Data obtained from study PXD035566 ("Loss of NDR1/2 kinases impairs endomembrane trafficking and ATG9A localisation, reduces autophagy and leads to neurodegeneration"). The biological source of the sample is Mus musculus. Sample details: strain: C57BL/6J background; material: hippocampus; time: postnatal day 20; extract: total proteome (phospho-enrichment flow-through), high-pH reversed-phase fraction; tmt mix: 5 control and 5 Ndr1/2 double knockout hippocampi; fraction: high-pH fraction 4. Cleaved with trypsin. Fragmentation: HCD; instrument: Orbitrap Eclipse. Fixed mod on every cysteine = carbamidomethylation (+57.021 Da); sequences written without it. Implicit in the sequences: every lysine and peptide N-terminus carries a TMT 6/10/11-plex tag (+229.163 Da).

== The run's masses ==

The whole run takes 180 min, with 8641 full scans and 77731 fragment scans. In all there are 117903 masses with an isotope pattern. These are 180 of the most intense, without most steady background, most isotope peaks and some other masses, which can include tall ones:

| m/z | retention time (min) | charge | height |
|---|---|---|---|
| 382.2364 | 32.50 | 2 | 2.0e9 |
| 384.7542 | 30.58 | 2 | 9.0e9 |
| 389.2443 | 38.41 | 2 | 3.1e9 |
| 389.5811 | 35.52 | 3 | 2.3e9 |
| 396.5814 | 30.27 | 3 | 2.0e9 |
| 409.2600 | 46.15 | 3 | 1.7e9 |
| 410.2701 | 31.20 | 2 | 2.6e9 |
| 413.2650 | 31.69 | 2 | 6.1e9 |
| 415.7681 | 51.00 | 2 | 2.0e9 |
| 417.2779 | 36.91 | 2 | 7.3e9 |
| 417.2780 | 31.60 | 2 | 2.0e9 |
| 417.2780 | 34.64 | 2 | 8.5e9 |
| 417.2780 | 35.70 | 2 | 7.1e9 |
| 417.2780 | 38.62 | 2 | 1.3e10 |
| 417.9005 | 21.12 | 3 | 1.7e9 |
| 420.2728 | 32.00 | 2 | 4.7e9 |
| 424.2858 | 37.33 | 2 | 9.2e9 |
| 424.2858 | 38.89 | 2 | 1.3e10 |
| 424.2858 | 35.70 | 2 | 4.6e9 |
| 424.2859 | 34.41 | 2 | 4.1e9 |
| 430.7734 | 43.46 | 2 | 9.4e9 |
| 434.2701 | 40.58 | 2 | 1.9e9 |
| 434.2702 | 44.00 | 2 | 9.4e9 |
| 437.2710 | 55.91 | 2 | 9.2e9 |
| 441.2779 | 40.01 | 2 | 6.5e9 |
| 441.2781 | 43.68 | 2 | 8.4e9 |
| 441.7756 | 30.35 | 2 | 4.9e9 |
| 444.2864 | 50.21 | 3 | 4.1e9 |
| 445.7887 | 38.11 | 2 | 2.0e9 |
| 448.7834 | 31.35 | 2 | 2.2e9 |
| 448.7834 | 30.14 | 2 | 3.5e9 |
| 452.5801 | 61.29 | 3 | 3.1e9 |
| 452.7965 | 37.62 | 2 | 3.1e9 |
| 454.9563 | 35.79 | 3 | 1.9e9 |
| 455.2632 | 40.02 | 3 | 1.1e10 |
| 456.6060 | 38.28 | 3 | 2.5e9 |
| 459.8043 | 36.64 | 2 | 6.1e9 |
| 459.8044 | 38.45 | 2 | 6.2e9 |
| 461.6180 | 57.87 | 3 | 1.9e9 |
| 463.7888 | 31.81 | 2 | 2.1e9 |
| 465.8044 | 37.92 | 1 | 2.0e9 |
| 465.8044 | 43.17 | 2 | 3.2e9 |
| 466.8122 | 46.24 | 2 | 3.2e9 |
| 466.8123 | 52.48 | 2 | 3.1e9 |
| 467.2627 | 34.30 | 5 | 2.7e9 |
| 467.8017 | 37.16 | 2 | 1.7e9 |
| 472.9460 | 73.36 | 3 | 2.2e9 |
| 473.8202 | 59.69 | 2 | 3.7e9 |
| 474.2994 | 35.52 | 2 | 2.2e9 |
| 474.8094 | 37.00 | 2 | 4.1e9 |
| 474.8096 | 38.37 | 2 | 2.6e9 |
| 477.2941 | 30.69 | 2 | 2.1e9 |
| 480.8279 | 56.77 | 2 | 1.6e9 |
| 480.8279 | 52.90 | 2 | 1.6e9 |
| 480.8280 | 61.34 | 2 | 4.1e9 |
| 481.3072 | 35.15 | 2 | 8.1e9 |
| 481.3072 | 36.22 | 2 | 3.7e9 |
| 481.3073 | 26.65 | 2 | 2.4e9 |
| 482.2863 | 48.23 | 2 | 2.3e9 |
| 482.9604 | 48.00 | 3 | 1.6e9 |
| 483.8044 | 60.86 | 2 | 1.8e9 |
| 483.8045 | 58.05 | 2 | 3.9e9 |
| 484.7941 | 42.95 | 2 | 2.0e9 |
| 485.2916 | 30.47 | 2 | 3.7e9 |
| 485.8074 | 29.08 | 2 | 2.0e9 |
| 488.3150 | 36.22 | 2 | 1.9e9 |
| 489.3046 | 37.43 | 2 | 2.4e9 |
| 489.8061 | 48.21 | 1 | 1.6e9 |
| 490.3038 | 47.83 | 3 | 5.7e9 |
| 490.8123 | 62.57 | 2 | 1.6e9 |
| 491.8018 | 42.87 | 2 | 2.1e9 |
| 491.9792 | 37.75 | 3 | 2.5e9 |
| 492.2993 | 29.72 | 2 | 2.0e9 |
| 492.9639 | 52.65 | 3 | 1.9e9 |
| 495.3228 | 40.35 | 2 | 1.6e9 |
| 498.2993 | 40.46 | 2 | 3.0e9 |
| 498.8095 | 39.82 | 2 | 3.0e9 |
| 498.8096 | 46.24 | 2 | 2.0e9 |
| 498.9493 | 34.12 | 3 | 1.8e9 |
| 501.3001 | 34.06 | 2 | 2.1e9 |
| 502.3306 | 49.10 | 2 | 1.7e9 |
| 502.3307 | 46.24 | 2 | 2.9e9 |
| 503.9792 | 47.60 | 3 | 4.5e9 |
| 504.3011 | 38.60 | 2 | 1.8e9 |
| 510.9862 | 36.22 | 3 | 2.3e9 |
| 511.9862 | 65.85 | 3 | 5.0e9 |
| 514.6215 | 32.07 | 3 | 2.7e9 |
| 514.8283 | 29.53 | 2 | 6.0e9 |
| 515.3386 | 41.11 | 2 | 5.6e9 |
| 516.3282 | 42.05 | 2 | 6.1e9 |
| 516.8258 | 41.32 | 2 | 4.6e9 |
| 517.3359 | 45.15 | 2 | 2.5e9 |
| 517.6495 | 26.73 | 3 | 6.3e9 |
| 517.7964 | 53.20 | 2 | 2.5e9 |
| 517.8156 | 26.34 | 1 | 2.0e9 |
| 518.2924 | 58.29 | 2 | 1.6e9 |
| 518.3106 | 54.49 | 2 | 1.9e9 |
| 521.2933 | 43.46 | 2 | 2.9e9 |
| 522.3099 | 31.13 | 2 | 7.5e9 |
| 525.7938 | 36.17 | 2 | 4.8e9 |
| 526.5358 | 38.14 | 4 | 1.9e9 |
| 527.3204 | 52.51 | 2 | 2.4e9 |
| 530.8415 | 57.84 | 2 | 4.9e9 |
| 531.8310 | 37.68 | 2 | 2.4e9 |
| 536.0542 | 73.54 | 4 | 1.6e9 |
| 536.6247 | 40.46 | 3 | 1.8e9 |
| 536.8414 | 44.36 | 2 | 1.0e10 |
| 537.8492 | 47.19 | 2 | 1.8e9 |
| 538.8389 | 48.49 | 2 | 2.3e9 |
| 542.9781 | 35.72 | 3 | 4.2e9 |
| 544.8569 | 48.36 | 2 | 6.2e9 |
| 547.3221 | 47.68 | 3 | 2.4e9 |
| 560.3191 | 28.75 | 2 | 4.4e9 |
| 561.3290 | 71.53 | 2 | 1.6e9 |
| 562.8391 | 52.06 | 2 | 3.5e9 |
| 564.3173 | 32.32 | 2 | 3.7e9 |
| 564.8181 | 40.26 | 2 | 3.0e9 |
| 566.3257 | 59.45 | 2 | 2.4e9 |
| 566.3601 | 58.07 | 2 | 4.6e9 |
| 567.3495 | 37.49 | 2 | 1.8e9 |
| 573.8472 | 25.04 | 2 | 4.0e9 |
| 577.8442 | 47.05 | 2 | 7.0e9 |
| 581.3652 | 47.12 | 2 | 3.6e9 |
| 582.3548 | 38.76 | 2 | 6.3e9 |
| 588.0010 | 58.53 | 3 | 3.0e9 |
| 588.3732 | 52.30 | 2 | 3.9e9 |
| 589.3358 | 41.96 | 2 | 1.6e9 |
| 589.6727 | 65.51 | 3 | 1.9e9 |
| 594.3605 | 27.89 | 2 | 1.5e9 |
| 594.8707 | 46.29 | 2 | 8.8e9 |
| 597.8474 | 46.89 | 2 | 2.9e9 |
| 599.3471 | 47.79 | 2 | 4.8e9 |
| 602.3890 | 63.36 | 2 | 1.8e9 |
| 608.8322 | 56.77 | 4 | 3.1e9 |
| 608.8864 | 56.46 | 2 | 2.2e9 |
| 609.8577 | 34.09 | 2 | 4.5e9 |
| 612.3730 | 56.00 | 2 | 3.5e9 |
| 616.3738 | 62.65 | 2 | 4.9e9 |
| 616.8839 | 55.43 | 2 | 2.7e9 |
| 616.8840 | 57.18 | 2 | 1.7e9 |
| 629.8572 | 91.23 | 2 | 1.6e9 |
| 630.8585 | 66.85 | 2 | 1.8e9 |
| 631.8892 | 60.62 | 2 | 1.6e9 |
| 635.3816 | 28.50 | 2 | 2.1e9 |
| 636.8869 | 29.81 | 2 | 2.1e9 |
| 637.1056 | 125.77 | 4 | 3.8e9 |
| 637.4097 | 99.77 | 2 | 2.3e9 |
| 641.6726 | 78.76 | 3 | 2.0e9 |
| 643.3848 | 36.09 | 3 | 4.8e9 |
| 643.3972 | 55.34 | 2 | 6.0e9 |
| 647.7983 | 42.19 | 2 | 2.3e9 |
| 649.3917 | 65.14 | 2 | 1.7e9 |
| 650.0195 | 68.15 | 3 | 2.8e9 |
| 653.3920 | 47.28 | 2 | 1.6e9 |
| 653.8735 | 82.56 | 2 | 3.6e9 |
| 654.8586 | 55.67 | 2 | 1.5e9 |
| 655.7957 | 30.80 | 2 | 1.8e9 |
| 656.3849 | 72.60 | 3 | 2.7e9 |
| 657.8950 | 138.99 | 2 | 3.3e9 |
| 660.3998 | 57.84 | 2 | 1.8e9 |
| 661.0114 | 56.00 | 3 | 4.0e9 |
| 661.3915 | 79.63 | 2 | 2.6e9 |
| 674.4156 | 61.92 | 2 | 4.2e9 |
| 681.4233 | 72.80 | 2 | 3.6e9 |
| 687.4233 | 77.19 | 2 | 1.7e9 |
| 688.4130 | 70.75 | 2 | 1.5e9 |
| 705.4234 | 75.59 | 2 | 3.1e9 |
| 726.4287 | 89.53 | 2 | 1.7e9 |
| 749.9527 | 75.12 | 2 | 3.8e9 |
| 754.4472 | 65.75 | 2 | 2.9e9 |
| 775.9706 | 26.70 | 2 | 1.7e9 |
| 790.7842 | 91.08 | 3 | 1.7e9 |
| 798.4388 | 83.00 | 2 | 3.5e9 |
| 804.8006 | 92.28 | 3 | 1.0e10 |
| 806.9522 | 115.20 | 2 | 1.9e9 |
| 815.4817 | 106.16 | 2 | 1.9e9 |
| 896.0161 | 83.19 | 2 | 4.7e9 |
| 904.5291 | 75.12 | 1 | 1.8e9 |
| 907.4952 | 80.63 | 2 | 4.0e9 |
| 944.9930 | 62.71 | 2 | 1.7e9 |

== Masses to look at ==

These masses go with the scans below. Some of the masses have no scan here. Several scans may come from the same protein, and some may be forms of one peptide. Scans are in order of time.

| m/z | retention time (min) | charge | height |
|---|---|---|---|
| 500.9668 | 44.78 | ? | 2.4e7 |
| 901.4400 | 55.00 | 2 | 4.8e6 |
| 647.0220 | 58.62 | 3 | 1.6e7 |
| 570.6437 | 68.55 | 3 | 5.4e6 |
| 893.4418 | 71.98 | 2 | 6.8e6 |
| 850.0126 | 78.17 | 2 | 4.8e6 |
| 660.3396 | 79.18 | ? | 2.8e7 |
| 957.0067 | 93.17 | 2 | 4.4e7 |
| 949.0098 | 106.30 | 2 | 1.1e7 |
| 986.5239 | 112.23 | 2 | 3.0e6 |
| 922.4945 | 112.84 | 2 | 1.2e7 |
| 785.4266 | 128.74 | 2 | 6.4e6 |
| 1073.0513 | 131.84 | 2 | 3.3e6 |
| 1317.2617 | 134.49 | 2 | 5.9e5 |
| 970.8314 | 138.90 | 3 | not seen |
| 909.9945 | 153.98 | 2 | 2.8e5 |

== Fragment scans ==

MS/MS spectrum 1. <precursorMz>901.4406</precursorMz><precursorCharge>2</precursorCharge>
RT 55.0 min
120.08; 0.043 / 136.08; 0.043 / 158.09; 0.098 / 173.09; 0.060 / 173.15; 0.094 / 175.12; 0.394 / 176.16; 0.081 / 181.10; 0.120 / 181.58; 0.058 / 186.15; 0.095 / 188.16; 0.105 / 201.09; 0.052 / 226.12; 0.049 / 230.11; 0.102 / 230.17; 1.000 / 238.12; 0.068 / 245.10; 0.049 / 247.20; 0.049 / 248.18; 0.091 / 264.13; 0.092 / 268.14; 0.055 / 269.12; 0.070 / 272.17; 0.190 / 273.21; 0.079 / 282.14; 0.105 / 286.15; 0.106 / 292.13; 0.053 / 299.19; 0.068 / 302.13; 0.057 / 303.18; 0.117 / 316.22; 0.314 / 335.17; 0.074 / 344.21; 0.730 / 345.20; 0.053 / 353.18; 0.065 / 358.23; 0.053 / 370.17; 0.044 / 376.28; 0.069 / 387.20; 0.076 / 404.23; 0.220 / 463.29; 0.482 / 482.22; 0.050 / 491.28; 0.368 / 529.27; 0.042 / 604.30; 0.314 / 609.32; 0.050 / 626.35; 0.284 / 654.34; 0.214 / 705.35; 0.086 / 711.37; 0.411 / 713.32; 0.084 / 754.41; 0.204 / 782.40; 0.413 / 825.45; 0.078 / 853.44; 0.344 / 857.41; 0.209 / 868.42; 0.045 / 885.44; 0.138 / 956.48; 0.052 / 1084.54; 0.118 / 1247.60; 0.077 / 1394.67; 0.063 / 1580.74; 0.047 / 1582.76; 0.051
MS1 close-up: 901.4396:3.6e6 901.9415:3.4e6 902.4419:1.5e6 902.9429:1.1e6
Plausible peptides:
* NFYGAAPM[Oxidation]TAETQR (confidence 99%)
Source protein: Long-chain-fatty-acid--CoA ligase ACSBG1 (Acsbg1, Q99PU5)
Fragment assignments:
ion	m/z
F immonium	120.08
Y immonium	136.08
y1-NH3	158.09
internal TA	173.09
y1	175.12
internal AE	201.09
internal TQ	230.11
intact tag	230.17
internal PM[Oxidation]	245.10
y2-NH3	286.15
internal YGA	292.13
internal TAE	302.13
y2	303.18
a1	316.22
b1	344.21
y3-NH3	387.20
y3	404.23
a2	463.29
b2	491.28
y5	604.30
a3	626.35
b3	654.34
y6	705.35
b4	711.37
a5	754.41
b5	782.40
a6	825.45
b6	853.44
y8-CH4SO	885.44
y9-CH4SO	956.48
y11-CH4SO	1084.54
y12-CH4SO	1247.60
y13-CH4SO	1394.67

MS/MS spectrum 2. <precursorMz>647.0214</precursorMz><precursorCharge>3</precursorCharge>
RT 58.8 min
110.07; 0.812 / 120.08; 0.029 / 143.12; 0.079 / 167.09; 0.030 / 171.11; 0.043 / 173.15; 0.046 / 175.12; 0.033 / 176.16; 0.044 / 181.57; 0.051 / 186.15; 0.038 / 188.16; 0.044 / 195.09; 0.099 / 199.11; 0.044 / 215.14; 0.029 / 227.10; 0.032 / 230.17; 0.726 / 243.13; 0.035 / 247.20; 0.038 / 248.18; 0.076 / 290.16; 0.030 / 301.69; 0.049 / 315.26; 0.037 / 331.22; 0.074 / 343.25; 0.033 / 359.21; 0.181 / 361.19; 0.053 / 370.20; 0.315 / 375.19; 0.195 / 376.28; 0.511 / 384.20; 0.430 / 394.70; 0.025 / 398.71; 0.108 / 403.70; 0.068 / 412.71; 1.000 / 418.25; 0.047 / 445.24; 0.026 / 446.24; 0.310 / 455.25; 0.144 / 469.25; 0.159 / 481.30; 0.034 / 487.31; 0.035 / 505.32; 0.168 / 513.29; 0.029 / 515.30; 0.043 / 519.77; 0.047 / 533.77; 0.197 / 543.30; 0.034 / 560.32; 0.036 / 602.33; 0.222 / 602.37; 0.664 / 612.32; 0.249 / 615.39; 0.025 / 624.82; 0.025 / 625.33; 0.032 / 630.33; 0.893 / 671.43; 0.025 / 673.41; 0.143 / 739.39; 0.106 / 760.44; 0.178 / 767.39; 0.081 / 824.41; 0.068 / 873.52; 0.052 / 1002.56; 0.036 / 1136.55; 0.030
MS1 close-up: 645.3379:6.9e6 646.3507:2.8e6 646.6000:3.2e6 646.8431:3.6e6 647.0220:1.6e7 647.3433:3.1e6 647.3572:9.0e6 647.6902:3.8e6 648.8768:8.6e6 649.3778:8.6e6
Plausible peptides:
* ESPSHGLELSAPEK (confidence 99%)
Source protein: Long-chain-fatty-acid--CoA ligase ACSBG1 (Acsbg1, Q99PU5)
Fragment assignments:
ion	m/z
H immonium	110.07
internal GL-CO	143.12
internal HG-CO	167.09
internal GL	171.11
internal HG	195.09
internal PE-CO	199.11
internal LE-CO	215.14
internal PE	227.10
intact tag	230.17
internal LE	243.13
y3++	301.69
a1	331.22
b1	359.21
b5-H2O++	375.19
y1	376.28
b5++	384.20
b6-H2O++	403.70
b6++	412.71
a2	418.25
b2	446.24
b7++	469.25
y2-H2O	487.31
y2	505.32
a3	515.30
b8++	533.77
b3	543.30
a4	602.33
y3	602.37
b4-H2O	612.32
b10-H2O++	624.82
b10-H2O++ M+1	625.33
b4	630.33
y4	673.41
a5	739.39
y5	760.44
b5	767.39
b6	824.41
y6	873.52
y7	1002.56

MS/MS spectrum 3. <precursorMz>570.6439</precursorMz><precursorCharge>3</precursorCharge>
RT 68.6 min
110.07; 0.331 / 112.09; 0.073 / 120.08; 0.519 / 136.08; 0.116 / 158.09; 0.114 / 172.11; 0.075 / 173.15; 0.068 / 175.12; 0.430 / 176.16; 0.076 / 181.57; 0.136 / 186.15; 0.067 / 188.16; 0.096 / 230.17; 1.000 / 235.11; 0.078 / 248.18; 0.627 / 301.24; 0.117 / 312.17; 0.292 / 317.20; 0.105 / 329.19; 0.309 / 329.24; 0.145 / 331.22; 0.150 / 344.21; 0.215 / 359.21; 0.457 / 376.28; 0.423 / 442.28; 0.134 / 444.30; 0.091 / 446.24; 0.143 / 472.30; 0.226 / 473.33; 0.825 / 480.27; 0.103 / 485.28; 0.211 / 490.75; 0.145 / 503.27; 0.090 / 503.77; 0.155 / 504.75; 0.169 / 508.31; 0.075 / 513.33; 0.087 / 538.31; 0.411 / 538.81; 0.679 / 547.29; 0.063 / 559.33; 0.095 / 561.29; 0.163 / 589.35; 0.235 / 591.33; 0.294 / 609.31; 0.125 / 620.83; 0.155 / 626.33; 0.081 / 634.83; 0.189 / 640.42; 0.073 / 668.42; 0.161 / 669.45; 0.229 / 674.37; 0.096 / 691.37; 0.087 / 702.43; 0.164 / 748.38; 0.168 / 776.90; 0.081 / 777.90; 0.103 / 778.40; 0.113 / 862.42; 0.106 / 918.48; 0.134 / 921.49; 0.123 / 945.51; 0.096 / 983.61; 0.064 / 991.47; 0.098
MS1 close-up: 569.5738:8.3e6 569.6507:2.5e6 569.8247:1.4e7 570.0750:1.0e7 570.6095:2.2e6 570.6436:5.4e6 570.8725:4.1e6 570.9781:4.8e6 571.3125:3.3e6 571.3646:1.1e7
Plausible peptides:
* SYERNELFLPGR (confidence 99%)
Source protein: Protein Red (Ik, Q9Z1M8)
Fragment assignments:
ion	m/z
R-NH3 immonium	112.09
F immonium	120.08
Y immonium	136.08
y1-NH3	158.09
y1	175.12
intact tag	230.17
y3-NH3	312.17
b1	317.20
y3	329.19
y4	442.28
b2	480.27
b6++	504.75
b7++	561.29
y5	589.35
b3	609.31
b8++	634.83
b9++	691.37
y6	702.43
b4-NH3	748.38
b5-NH3	862.42
y8	945.51
b6-NH3	991.47

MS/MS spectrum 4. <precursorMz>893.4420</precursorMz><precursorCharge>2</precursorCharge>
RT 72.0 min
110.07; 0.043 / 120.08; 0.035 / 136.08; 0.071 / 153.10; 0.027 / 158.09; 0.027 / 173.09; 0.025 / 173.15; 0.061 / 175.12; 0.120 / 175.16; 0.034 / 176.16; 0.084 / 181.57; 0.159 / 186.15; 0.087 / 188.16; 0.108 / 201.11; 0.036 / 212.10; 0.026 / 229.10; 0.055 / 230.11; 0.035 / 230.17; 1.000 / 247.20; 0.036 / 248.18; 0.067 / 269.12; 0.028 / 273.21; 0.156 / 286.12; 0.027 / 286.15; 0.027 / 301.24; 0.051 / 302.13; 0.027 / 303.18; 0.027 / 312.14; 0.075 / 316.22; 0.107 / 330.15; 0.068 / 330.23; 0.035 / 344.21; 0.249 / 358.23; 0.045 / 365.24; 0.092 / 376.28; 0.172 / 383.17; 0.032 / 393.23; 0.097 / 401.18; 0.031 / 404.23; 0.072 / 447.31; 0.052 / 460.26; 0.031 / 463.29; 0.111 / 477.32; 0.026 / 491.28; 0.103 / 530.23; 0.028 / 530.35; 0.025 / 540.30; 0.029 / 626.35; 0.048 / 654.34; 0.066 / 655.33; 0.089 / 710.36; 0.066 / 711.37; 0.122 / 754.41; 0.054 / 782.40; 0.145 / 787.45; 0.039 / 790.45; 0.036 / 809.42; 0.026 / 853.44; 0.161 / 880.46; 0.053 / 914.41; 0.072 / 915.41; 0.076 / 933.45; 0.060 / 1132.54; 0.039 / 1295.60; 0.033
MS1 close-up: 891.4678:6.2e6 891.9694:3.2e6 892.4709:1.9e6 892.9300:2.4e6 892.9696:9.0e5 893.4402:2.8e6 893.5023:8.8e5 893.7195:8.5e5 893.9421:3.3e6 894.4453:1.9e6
Compared with scan 1, the neutral mass is about 16.00 Da lighter. The peaks in common include scan 1's b2, b3, b4, b5, b6, y1, y2 and y3.
Plausible peptides:
* NFYGAAPMTAETQR (confidence 99%)
Source protein: Long-chain-fatty-acid--CoA ligase ACSBG1 (Acsbg1, Q99PU5)
Fragment assignments:
ion	m/z
F immonium	120.08
Y immonium	136.08
y1-NH3	158.09
y1	175.12
intact tag	230.17
y2-NH3	286.15
internal TAE	302.13
y2	303.18
internal PMT-H2O	312.14
a1	316.22
internal PMT	330.15
b1	344.21
internal APMT	401.18
y3	404.23
a2	463.29
b2	491.28
internal PMTAE	530.23
a3	626.35
b3	654.34
b4	711.37
a5	754.41
b5	782.40
b6	853.44
y8	933.45
y11	1132.54
y12	1295.60

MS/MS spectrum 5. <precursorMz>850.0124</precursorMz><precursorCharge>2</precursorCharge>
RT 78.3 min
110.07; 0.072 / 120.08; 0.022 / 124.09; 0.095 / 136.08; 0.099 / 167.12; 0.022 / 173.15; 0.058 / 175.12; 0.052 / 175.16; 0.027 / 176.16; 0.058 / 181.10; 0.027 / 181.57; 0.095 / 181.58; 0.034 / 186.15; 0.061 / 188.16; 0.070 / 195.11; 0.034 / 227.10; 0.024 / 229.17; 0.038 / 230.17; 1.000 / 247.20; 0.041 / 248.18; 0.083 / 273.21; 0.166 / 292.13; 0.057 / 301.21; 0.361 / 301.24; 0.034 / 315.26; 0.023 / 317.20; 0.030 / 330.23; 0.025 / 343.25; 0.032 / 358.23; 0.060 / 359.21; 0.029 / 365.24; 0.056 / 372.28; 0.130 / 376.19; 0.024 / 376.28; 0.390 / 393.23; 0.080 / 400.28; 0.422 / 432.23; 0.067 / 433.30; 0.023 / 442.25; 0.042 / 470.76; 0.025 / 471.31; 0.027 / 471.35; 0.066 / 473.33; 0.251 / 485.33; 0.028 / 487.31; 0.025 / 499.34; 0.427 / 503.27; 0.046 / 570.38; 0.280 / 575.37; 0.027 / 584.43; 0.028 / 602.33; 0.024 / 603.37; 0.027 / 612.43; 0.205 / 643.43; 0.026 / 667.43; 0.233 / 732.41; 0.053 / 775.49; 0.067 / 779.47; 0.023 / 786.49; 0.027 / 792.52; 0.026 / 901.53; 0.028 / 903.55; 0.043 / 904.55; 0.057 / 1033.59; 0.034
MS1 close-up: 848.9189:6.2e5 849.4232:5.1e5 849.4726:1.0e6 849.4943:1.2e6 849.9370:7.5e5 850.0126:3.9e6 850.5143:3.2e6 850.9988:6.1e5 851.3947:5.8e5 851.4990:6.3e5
Plausible peptides:
* AVVIYQEPPPK (confidence 99%)
Source protein: Long-chain-fatty-acid--CoA ligase ACSBG1 (Acsbg1, Q99PU5)
Fragment assignments:
ion	m/z
Y immonium	136.08
internal PP-CO	167.12
internal PP	195.11
internal EP	227.10
intact tag	230.17
a1	273.21
internal YQ	292.13
b1	301.21
a2	372.28
y1	376.28
b2	400.28
a3	471.35
y2	473.33
b3	499.34
y3	570.38
a4	584.43
b4	612.43
y4	667.43
b5	775.49
b6	903.55

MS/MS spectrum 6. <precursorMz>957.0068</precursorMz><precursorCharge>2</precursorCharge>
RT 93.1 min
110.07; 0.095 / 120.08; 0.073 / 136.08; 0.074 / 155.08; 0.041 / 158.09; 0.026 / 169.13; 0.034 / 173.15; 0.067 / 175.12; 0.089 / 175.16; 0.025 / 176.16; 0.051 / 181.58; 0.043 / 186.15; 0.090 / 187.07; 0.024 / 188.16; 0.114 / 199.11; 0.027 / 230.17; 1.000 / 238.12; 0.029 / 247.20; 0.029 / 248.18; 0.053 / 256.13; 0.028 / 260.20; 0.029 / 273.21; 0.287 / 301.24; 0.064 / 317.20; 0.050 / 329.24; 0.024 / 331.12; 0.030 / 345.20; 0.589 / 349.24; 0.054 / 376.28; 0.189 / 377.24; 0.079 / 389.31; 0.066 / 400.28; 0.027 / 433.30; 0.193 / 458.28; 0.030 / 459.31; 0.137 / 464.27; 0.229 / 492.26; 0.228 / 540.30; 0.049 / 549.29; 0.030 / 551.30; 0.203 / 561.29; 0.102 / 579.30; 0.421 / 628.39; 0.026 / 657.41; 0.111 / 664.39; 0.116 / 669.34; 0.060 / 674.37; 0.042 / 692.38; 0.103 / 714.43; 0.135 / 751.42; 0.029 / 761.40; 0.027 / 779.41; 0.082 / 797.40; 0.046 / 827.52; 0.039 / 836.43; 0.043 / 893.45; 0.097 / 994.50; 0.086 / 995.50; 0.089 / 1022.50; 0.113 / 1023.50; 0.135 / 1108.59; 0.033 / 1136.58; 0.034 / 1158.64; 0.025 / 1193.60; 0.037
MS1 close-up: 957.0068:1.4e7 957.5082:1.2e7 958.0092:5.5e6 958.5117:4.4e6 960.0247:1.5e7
Plausible peptides:
* DFSISGGELGPTM[Oxidation]K (confidence 99%)
Source protein: Long-chain-fatty-acid--CoA ligase ACSBG1 (Acsbg1, Q99PU5)
Fragment assignments:
ion	m/z
F immonium	120.08
intact tag	230.17
internal GPT-H2O	238.12
internal GPT	256.13
a1	317.20
internal SGGE	331.12
b1	345.20
y1	376.28
y2-CH4SO	459.31
a2	464.27
b2	492.26
a3	551.30
b3-H2O	561.29
b3	579.30
y4-CH4SO	657.41
a4	664.39
b4-H2O	674.37
b4	692.38
y5-CH4SO	714.43
a5	751.42
b5-H2O	761.40
b5	779.41
y6-CH4SO	827.52
b6	836.43
b7	893.45
a8	994.50
a8 M+1	995.50
b8	1022.50
b8 M+1	1023.50

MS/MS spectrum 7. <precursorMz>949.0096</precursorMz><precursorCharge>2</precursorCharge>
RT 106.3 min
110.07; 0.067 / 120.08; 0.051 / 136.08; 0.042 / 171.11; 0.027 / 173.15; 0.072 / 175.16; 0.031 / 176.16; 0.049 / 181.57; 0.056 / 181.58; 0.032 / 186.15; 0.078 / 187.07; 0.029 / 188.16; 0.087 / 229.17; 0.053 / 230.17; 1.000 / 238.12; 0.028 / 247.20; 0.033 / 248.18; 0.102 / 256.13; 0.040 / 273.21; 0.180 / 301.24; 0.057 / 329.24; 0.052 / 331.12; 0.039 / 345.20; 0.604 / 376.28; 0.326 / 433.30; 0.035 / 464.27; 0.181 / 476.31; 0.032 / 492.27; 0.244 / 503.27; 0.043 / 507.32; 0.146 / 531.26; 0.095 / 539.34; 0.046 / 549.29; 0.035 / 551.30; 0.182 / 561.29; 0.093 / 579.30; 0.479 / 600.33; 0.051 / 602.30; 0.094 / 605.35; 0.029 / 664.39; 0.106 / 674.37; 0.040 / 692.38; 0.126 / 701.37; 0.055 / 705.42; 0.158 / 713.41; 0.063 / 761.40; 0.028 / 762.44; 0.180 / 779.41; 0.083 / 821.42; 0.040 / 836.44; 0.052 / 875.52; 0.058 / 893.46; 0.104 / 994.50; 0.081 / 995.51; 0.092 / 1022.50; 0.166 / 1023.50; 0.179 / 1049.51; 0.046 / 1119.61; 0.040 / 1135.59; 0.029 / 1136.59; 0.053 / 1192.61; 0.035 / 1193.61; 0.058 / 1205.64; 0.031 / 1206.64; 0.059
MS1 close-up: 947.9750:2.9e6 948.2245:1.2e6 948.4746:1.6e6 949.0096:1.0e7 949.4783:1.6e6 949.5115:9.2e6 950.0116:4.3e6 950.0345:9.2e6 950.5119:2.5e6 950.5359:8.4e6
Against scan 6, this peptide measures about 15.99 Da lighter. The peaks in common include scan 6's b2, b3, b4, b5, b6, b7, b8 and y1.
Plausible peptides:
* DFSISGGELGPTMK (confidence 99%)
Source protein: Long-chain-fatty-acid--CoA ligase ACSBG1 (Acsbg1, Q99PU5)
Fragment assignments:
ion	m/z
F immonium	120.08
internal LG	171.11
internal GE	187.07
intact tag	230.17
internal GPT-H2O	238.12
internal GPT	256.13
internal SGGE	331.12
b1	345.20
y1	376.28
a2	464.27
b2	492.27
y2	507.32
a3	551.30
b3-H2O	561.29
b3	579.30
a4	664.39
b4-H2O	674.37
b4	692.38
y4	705.42
b5-H2O	761.40
y5	762.44
b5	779.41
b6	836.44
y6	875.52
b7	893.46
a8	994.50
a8 M+1	995.51
b8	1022.50
b8 M+1	1023.50
b9	1135.59
b10	1192.61
y10	1205.64

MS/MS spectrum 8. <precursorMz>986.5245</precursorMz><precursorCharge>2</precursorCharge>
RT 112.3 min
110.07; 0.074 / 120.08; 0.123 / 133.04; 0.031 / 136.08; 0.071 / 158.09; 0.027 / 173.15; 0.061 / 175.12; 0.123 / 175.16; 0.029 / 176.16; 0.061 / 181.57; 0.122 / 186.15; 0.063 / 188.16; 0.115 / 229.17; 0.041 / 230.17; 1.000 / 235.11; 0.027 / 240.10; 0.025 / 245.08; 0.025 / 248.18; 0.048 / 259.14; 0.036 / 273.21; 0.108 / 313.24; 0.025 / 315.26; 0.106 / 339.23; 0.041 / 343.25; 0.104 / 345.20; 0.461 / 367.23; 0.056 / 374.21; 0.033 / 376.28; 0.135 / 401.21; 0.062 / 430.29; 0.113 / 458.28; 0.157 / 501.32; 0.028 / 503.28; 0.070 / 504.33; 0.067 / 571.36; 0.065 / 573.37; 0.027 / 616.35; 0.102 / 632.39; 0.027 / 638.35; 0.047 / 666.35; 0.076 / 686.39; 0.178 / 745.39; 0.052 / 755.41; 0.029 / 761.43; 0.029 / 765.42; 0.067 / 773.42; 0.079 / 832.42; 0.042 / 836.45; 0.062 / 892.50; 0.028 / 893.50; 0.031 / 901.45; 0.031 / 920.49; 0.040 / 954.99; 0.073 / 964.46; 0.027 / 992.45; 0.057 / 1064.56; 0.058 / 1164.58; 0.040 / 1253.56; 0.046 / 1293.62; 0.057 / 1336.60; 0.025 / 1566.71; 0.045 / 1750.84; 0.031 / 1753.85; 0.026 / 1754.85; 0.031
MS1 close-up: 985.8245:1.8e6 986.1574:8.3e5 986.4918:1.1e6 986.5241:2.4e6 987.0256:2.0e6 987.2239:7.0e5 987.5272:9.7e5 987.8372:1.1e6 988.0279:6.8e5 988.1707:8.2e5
Plausible peptides:
* DIIDSFYQEQKQ (confidence 99%)
Source protein: Long-chain-fatty-acid--CoA ligase ACSBG1 (Acsbg1, Q99PU5)
Fragment assignments:
ion	m/z
F immonium	120.08
Y immonium	136.08
intact tag	230.17
b1	345.20
a2	430.29
b2	458.28
y2	504.33
b3	571.36
y3	632.39
b4	686.39
b5-H2O	755.41
y4	761.43
b5	773.42
a6	892.50
a6 M+1	893.50
b6	920.49

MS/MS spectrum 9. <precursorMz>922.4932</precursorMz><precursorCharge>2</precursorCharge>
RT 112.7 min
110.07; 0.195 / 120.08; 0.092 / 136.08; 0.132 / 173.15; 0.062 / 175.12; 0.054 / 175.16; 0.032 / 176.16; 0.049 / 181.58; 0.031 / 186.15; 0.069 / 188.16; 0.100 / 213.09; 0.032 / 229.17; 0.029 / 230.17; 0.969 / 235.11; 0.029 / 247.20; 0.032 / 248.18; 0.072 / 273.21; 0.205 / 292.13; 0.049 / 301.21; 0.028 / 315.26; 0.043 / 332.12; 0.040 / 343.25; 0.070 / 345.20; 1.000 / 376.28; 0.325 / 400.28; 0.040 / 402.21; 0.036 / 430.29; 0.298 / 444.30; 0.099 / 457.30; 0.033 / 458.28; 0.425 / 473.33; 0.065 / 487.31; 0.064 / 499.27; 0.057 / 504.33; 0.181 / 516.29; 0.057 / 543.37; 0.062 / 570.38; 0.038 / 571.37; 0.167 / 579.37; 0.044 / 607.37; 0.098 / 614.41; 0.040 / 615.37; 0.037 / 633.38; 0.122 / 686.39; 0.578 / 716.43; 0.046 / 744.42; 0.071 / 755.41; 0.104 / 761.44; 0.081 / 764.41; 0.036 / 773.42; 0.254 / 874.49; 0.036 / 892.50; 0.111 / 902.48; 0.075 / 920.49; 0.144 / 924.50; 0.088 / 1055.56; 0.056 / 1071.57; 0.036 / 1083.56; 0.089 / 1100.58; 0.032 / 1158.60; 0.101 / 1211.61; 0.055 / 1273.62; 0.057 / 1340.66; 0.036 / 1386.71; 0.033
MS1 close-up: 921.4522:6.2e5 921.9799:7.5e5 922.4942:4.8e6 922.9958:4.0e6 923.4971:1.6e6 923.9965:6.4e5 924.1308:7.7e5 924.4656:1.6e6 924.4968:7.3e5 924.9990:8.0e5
Against scan 8, this peptide measures about 128.06 Da lighter. The peaks in common include scan 8's b1, b2, b3, b4, b5 and b6. Moved by the same mass: scan 8's y2 to 376.28 (y1 here), y3 to 504.33 (y2 here), y4 to 633.38 (y3 here).
Plausible peptides:
* DIIDSFYQEQK (confidence 99%)
Source protein: Long-chain-fatty-acid--CoA ligase ACSBG1 (Acsbg1, Q99PU5)
Fragment assignments:
ion	m/z
F immonium	120.08
Y immonium	136.08
intact tag	230.17
internal SF	235.11
internal YQ	292.13
b1	345.20
y1	376.28
a2	430.29
b2	458.28
y2-NH3	487.31
y2	504.33
a3	543.37
b3	571.37
y3-H2O	615.37
y3	633.38
b4	686.39
b5-H2O	755.41
y4	761.44
b5	773.42
a6	892.50
b6-H2O	902.48
b6	920.49
y5	924.50
a7	1055.56
y6	1071.57
b7	1083.56
y7	1158.60
b8	1211.61
y8	1273.62
b9	1340.66
y9	1386.71

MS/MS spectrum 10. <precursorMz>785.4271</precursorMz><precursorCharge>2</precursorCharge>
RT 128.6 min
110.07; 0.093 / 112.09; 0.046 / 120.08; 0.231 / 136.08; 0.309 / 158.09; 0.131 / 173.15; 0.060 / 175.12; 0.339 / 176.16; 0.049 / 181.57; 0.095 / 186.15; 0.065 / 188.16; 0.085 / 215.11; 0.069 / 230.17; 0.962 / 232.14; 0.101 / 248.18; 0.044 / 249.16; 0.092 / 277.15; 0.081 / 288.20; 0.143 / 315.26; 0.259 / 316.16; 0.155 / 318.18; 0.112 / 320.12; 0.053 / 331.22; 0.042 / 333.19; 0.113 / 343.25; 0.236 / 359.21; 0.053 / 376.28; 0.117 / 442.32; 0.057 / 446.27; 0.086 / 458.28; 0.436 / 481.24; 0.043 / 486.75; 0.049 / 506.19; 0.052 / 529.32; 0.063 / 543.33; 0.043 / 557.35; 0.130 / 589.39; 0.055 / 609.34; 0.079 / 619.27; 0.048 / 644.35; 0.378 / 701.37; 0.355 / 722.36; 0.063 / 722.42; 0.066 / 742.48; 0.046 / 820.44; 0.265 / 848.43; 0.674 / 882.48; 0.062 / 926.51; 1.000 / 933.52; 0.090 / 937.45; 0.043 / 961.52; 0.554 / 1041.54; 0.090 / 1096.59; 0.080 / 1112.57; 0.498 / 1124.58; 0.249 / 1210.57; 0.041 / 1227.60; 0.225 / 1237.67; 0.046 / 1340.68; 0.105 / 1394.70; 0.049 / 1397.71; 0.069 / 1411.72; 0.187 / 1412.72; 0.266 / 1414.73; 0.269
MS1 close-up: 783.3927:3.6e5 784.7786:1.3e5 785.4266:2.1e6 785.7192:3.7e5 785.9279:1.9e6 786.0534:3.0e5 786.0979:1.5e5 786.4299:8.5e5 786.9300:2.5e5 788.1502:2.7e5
Plausible peptides:
* LDADGFLYITGR (confidence 99%)
Source protein: Long-chain-fatty-acid--CoA ligase ACSBG1 (Acsbg1, Q99PU5)
Fragment assignments:
ion	m/z
R-NH3 immonium	112.09
F immonium	120.08
Y immonium	136.08
y1-NH3	158.09
y1	175.12
y2-NH3	215.11
intact tag	230.17
y2	232.14
internal LY-CO	249.16
internal LY	277.15
a1	315.26
y3-NH3	316.16
internal GFL	318.18
internal DGF	320.12
y3	333.19
b1	343.25
y4	446.27
b2	458.28
internal GFLY	481.24
b3	529.32
y5	609.34
b4	644.35
b5	701.37
y6	722.42
a6	820.44
b6	848.43
y8	926.51
a7	933.52
b7	961.52
y9	1041.54
a8	1096.59
y10	1112.57
b8	1124.58
y11-NH3	1210.57
y11	1227.60
b9	1237.67

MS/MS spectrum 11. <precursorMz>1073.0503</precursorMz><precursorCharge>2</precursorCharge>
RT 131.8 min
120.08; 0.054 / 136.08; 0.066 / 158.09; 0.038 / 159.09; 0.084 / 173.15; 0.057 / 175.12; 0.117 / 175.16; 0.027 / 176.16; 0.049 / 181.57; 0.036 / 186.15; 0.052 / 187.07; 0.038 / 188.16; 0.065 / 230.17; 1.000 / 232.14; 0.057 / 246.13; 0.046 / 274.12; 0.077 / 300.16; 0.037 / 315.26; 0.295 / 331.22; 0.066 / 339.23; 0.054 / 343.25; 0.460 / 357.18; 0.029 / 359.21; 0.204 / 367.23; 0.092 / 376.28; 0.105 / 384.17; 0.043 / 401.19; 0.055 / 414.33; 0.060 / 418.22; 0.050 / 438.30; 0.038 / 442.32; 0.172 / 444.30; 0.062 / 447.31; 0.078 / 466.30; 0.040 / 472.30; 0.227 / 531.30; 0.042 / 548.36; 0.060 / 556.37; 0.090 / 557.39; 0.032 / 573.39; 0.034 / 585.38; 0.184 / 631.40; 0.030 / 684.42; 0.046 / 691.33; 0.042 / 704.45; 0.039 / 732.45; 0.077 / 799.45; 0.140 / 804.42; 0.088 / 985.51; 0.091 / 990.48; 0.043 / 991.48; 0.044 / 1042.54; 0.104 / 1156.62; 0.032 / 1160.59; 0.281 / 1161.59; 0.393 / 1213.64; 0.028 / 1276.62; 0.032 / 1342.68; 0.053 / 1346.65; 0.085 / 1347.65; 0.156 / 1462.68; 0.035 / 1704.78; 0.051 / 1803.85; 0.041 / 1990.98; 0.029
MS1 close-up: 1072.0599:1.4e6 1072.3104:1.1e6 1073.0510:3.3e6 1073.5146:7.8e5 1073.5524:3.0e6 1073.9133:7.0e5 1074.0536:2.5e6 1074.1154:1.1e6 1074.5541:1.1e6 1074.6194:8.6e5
Plausible peptides:
* LVNQDADGIGEICLWGR (confidence 99%)
Source protein: Long-chain-fatty-acid--CoA ligase ACSBG1 (Acsbg1, Q99PU5)
Fragment assignments:
ion	m/z
y1-NH3	158.09
W immonium	159.09
y1	175.12
intact tag	230.17
y2	232.14
internal IGE	300.16
a1	315.26
b1	343.25
internal ADGI	357.18
y3-NH3	401.19
a2	414.33
y3	418.22
b2	442.32
y4	531.30
b3	556.37
b4	684.42
y5	691.33
b5	799.45
y6	804.42
b7	985.51
y8	990.48
y8 M+1	991.48
b8	1042.54
y10	1160.59
y10 M+1	1161.59
y12	1346.65

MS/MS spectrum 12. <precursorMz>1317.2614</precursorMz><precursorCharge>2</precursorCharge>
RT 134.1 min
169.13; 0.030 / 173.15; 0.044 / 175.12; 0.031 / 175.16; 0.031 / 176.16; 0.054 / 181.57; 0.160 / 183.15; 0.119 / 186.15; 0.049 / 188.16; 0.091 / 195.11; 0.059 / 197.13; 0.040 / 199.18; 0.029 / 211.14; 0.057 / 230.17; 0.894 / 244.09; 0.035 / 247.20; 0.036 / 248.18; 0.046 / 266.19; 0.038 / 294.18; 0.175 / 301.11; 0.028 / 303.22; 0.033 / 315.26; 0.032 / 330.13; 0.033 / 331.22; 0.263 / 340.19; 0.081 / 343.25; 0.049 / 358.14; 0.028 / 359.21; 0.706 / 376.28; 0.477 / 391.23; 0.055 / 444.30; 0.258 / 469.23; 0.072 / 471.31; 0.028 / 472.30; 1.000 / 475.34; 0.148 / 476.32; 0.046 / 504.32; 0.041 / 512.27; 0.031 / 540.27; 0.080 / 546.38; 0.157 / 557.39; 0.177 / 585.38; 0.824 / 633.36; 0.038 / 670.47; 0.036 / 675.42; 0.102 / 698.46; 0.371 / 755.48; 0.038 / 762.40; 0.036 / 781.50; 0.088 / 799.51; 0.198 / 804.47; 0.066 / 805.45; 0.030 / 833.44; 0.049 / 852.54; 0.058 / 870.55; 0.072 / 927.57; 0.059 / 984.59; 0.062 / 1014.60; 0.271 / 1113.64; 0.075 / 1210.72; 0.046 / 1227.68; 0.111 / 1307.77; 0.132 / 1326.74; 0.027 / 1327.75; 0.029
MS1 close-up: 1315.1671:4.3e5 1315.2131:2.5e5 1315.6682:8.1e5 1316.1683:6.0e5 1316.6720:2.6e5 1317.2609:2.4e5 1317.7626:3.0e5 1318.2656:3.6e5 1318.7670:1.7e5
Plausible peptides:
* ELIITAGGENVPPVPIEEAVK (confidence 99%)
Source protein: Long-chain-fatty-acid--CoA ligase ACSBG1 (Acsbg1, Q99PU5)
Fragment assignments:
ion	m/z
internal VP-CO	169.13
internal PI-CO	183.15
internal PP	195.11
internal VP	197.13
internal PI	211.14
intact tag	230.17
internal EN	244.09
internal VPP	294.18
internal GEN	301.11
internal EEA	330.13
a1	331.22
internal PIE	340.19
internal GGEN	358.14
b1	359.21
y1	376.28
internal PPVP	391.23
a2	444.30
internal PIEE	469.23
b2	472.30
y2	475.34
internal PPVPI	504.32
internal PIEEA	540.27
y3	546.38
a3	557.39
b3	585.38
internal PPVPIE	633.36
a4	670.47
y4	675.42
b4	698.46
b5-H2O	781.50
b5	799.51
y5	804.47
b6-H2O	852.54
b6	870.55
b7	927.57
b8	984.59
y7	1014.60
b9	1113.64
y9	1210.72
b10	1227.68
y10	1307.77
b11	1326.74
b11 M+1	1327.75

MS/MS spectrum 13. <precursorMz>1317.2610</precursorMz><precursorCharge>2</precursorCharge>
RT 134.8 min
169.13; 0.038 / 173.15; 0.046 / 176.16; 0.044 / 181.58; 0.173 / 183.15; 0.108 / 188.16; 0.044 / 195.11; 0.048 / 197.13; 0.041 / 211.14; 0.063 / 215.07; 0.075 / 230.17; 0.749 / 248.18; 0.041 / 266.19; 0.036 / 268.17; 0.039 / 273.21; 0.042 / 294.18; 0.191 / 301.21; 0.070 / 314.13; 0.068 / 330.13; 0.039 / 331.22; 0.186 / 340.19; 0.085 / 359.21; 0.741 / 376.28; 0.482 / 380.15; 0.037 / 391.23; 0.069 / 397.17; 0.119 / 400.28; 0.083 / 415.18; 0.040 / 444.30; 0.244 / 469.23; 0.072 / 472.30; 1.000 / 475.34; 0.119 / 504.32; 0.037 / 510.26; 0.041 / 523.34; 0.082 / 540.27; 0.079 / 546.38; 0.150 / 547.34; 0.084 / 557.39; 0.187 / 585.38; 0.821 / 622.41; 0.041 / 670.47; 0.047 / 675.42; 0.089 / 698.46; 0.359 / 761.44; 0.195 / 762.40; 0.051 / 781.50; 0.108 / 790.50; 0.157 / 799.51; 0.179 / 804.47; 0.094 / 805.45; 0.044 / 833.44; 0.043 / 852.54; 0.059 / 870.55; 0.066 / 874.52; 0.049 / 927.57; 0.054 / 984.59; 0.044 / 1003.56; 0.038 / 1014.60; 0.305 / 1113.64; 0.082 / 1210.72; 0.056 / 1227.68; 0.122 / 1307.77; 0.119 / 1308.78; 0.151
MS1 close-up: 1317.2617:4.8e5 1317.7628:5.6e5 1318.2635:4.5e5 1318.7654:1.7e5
The same precursor as scan 12. Recurring here: that scan's y1, y2, y3, y4, y5, y7, y9 and y10.
Plausible peptides:
* ELIITAGGENVPPVPIEEAVK (confidence 99%)
Source protein: Long-chain-fatty-acid--CoA ligase ACSBG1 (Acsbg1, Q99PU5)
Fragment assignments:
ion	m/z
internal VP-CO	169.13
internal PI-CO	183.15
internal PP	195.11
internal VP	197.13
internal PI	211.14
intact tag	230.17
internal VPP	294.18
internal EEA	330.13
a1	331.22
internal PIE	340.19
b1	359.21
y1	376.28
internal PPVP	391.23
a2	444.30
internal PIEE	469.23
b2	472.30
y2	475.34
internal PPVPI	504.32
internal PIEEA	540.27
y3	546.38
a3	557.39
b3	585.38
a4	670.47
y4	675.42
b4	698.46
b5-H2O	781.50
b5	799.51
y5	804.47
b6-H2O	852.54
b6	870.55
b7	927.57
b8	984.59
y7	1014.60
b9	1113.64
y9	1210.72
b10	1227.68
y10	1307.77
y10 M+1	1308.78

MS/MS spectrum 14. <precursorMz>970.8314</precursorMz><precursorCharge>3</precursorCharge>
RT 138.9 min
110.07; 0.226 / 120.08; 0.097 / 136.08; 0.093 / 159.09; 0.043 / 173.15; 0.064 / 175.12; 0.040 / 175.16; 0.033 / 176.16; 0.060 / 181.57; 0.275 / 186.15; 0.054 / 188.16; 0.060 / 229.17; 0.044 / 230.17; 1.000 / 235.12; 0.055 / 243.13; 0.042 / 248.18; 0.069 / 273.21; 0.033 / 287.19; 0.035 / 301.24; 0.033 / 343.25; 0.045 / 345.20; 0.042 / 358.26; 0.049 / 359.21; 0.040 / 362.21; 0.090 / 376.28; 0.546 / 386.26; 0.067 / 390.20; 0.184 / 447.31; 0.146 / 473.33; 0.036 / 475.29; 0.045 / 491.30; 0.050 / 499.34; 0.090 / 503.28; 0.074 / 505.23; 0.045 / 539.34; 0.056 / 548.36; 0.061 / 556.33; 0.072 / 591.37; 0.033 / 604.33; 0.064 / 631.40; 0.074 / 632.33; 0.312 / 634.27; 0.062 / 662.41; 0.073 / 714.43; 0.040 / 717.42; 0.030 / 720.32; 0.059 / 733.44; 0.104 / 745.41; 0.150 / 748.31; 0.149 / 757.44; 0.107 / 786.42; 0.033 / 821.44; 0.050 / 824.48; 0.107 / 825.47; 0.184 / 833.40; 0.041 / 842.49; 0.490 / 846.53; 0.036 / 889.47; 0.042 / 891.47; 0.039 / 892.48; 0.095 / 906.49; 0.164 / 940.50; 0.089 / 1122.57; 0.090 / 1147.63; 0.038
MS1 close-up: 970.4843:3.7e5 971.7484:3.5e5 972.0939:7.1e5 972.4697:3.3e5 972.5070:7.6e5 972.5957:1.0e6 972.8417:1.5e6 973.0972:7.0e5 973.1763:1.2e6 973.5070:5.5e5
Plausible peptides:
* GVIYALWDYEPQHDDELLM[Oxidation]K via the M+1 peak (confidence 60%)
* other (confidence 40%)
Source protein: Apoptosis-stimulating of p53 protein 2 (Tp53bp2, Q8CG79), if the peptide is right
Fragment assignments:
ion	m/z
H immonium	110.07
Y immonium	136.08
W immonium	159.09
intact tag	230.17
b1	287.19
a2	358.26
y1	376.28
b2	386.26
b3	499.34
b4	662.41
b5	733.44
b6	846.53
b8	1147.63

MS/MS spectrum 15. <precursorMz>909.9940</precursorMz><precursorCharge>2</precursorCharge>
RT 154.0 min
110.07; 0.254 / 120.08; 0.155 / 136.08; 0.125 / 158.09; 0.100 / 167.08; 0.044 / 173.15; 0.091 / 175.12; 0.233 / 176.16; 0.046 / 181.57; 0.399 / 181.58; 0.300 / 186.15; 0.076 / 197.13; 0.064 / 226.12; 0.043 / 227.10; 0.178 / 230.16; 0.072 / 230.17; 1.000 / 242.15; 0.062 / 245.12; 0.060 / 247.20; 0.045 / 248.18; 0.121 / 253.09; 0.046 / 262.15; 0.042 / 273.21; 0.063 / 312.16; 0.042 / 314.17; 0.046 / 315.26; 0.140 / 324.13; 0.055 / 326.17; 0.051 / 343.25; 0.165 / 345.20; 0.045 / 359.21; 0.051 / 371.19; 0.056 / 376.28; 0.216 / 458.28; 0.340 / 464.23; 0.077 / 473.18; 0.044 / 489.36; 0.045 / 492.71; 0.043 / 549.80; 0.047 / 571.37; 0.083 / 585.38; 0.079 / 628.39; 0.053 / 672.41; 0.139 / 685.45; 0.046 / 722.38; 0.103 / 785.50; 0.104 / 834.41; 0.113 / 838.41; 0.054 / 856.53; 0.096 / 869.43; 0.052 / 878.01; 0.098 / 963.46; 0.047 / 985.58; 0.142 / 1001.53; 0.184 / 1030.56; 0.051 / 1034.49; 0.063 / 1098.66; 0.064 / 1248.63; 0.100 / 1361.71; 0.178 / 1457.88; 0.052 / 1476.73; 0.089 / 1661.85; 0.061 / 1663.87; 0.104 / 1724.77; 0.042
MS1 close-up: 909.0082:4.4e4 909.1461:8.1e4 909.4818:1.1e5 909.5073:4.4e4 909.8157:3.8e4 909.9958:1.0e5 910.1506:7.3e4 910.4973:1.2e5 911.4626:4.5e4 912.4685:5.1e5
Plausible peptides:
* LDLTLAELQEMASR (confidence 99%)
Source protein: Apoptosis-stimulating of p53 protein 2 (Tp53bp2, Q8CG79)
Fragment assignments:
ion	m/z
y1-NH3	158.09
y1	175.12
intact tag	230.17
y2-NH3	245.12
y2	262.15
internal LAE	314.17
a1	315.26
b1	343.25
internal ELQ	371.19
b2	458.28
y4	464.23
b3	571.37
b4	672.41
b5	785.50
y7	834.41
b6	856.53
y8	963.46
b7	985.58
y9	1034.49
b8	1098.66
y11	1248.63
y12	1361.71
y13	1476.73

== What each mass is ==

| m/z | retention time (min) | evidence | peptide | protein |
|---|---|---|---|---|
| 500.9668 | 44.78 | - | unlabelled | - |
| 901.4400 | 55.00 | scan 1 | NFYGAAPM[Oxidation]TAETQR | Acsbg1 |
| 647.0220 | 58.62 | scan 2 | ESPSHGLELSAPEK | Acsbg1 |
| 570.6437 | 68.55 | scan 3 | SYERNELFLPGR | Ik |
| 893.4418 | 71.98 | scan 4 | NFYGAAPMTAETQR | Acsbg1 |
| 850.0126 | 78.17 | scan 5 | AVVIYQEPPPK | Acsbg1 |
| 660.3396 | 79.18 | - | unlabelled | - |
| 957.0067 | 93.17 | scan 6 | DFSISGGELGPTM[Oxidation]K | Acsbg1 |
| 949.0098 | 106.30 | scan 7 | DFSISGGELGPTMK | Acsbg1 |
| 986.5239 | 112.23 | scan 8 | DIIDSFYQEQKQ | Acsbg1 |
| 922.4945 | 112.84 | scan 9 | DIIDSFYQEQK | Acsbg1 |
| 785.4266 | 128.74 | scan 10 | LDADGFLYITGR | Acsbg1 |
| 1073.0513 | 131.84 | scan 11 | LVNQDADGIGEICLWGR | Acsbg1 |
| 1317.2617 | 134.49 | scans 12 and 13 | ELIITAGGENVPPVPIEEAVK | Acsbg1 |
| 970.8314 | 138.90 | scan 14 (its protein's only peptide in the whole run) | GVIYALWDYEPQHDDELLM[Oxidation]K via the M+1 peak (uncertain) | Tp53bp2, if the peptide is right (rests on one peptide) |
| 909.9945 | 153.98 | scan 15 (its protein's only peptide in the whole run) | LDLTLAELQEMASR | Tp53bp2 (rests on one peptide) |

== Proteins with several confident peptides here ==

- Scans 1, 2, 4, 5, 6, 7, 8, 9, 10, 11, 12 and 13: 9 peptides of Long-chain-fatty-acid--CoA ligase ACSBG1 (Acsbg1, Q99PU5). These scans cover residues 52-65, 228-238, 445-458, 504-520, 551-562, 565-585, 685-698 and 710-721 of its 721 residues.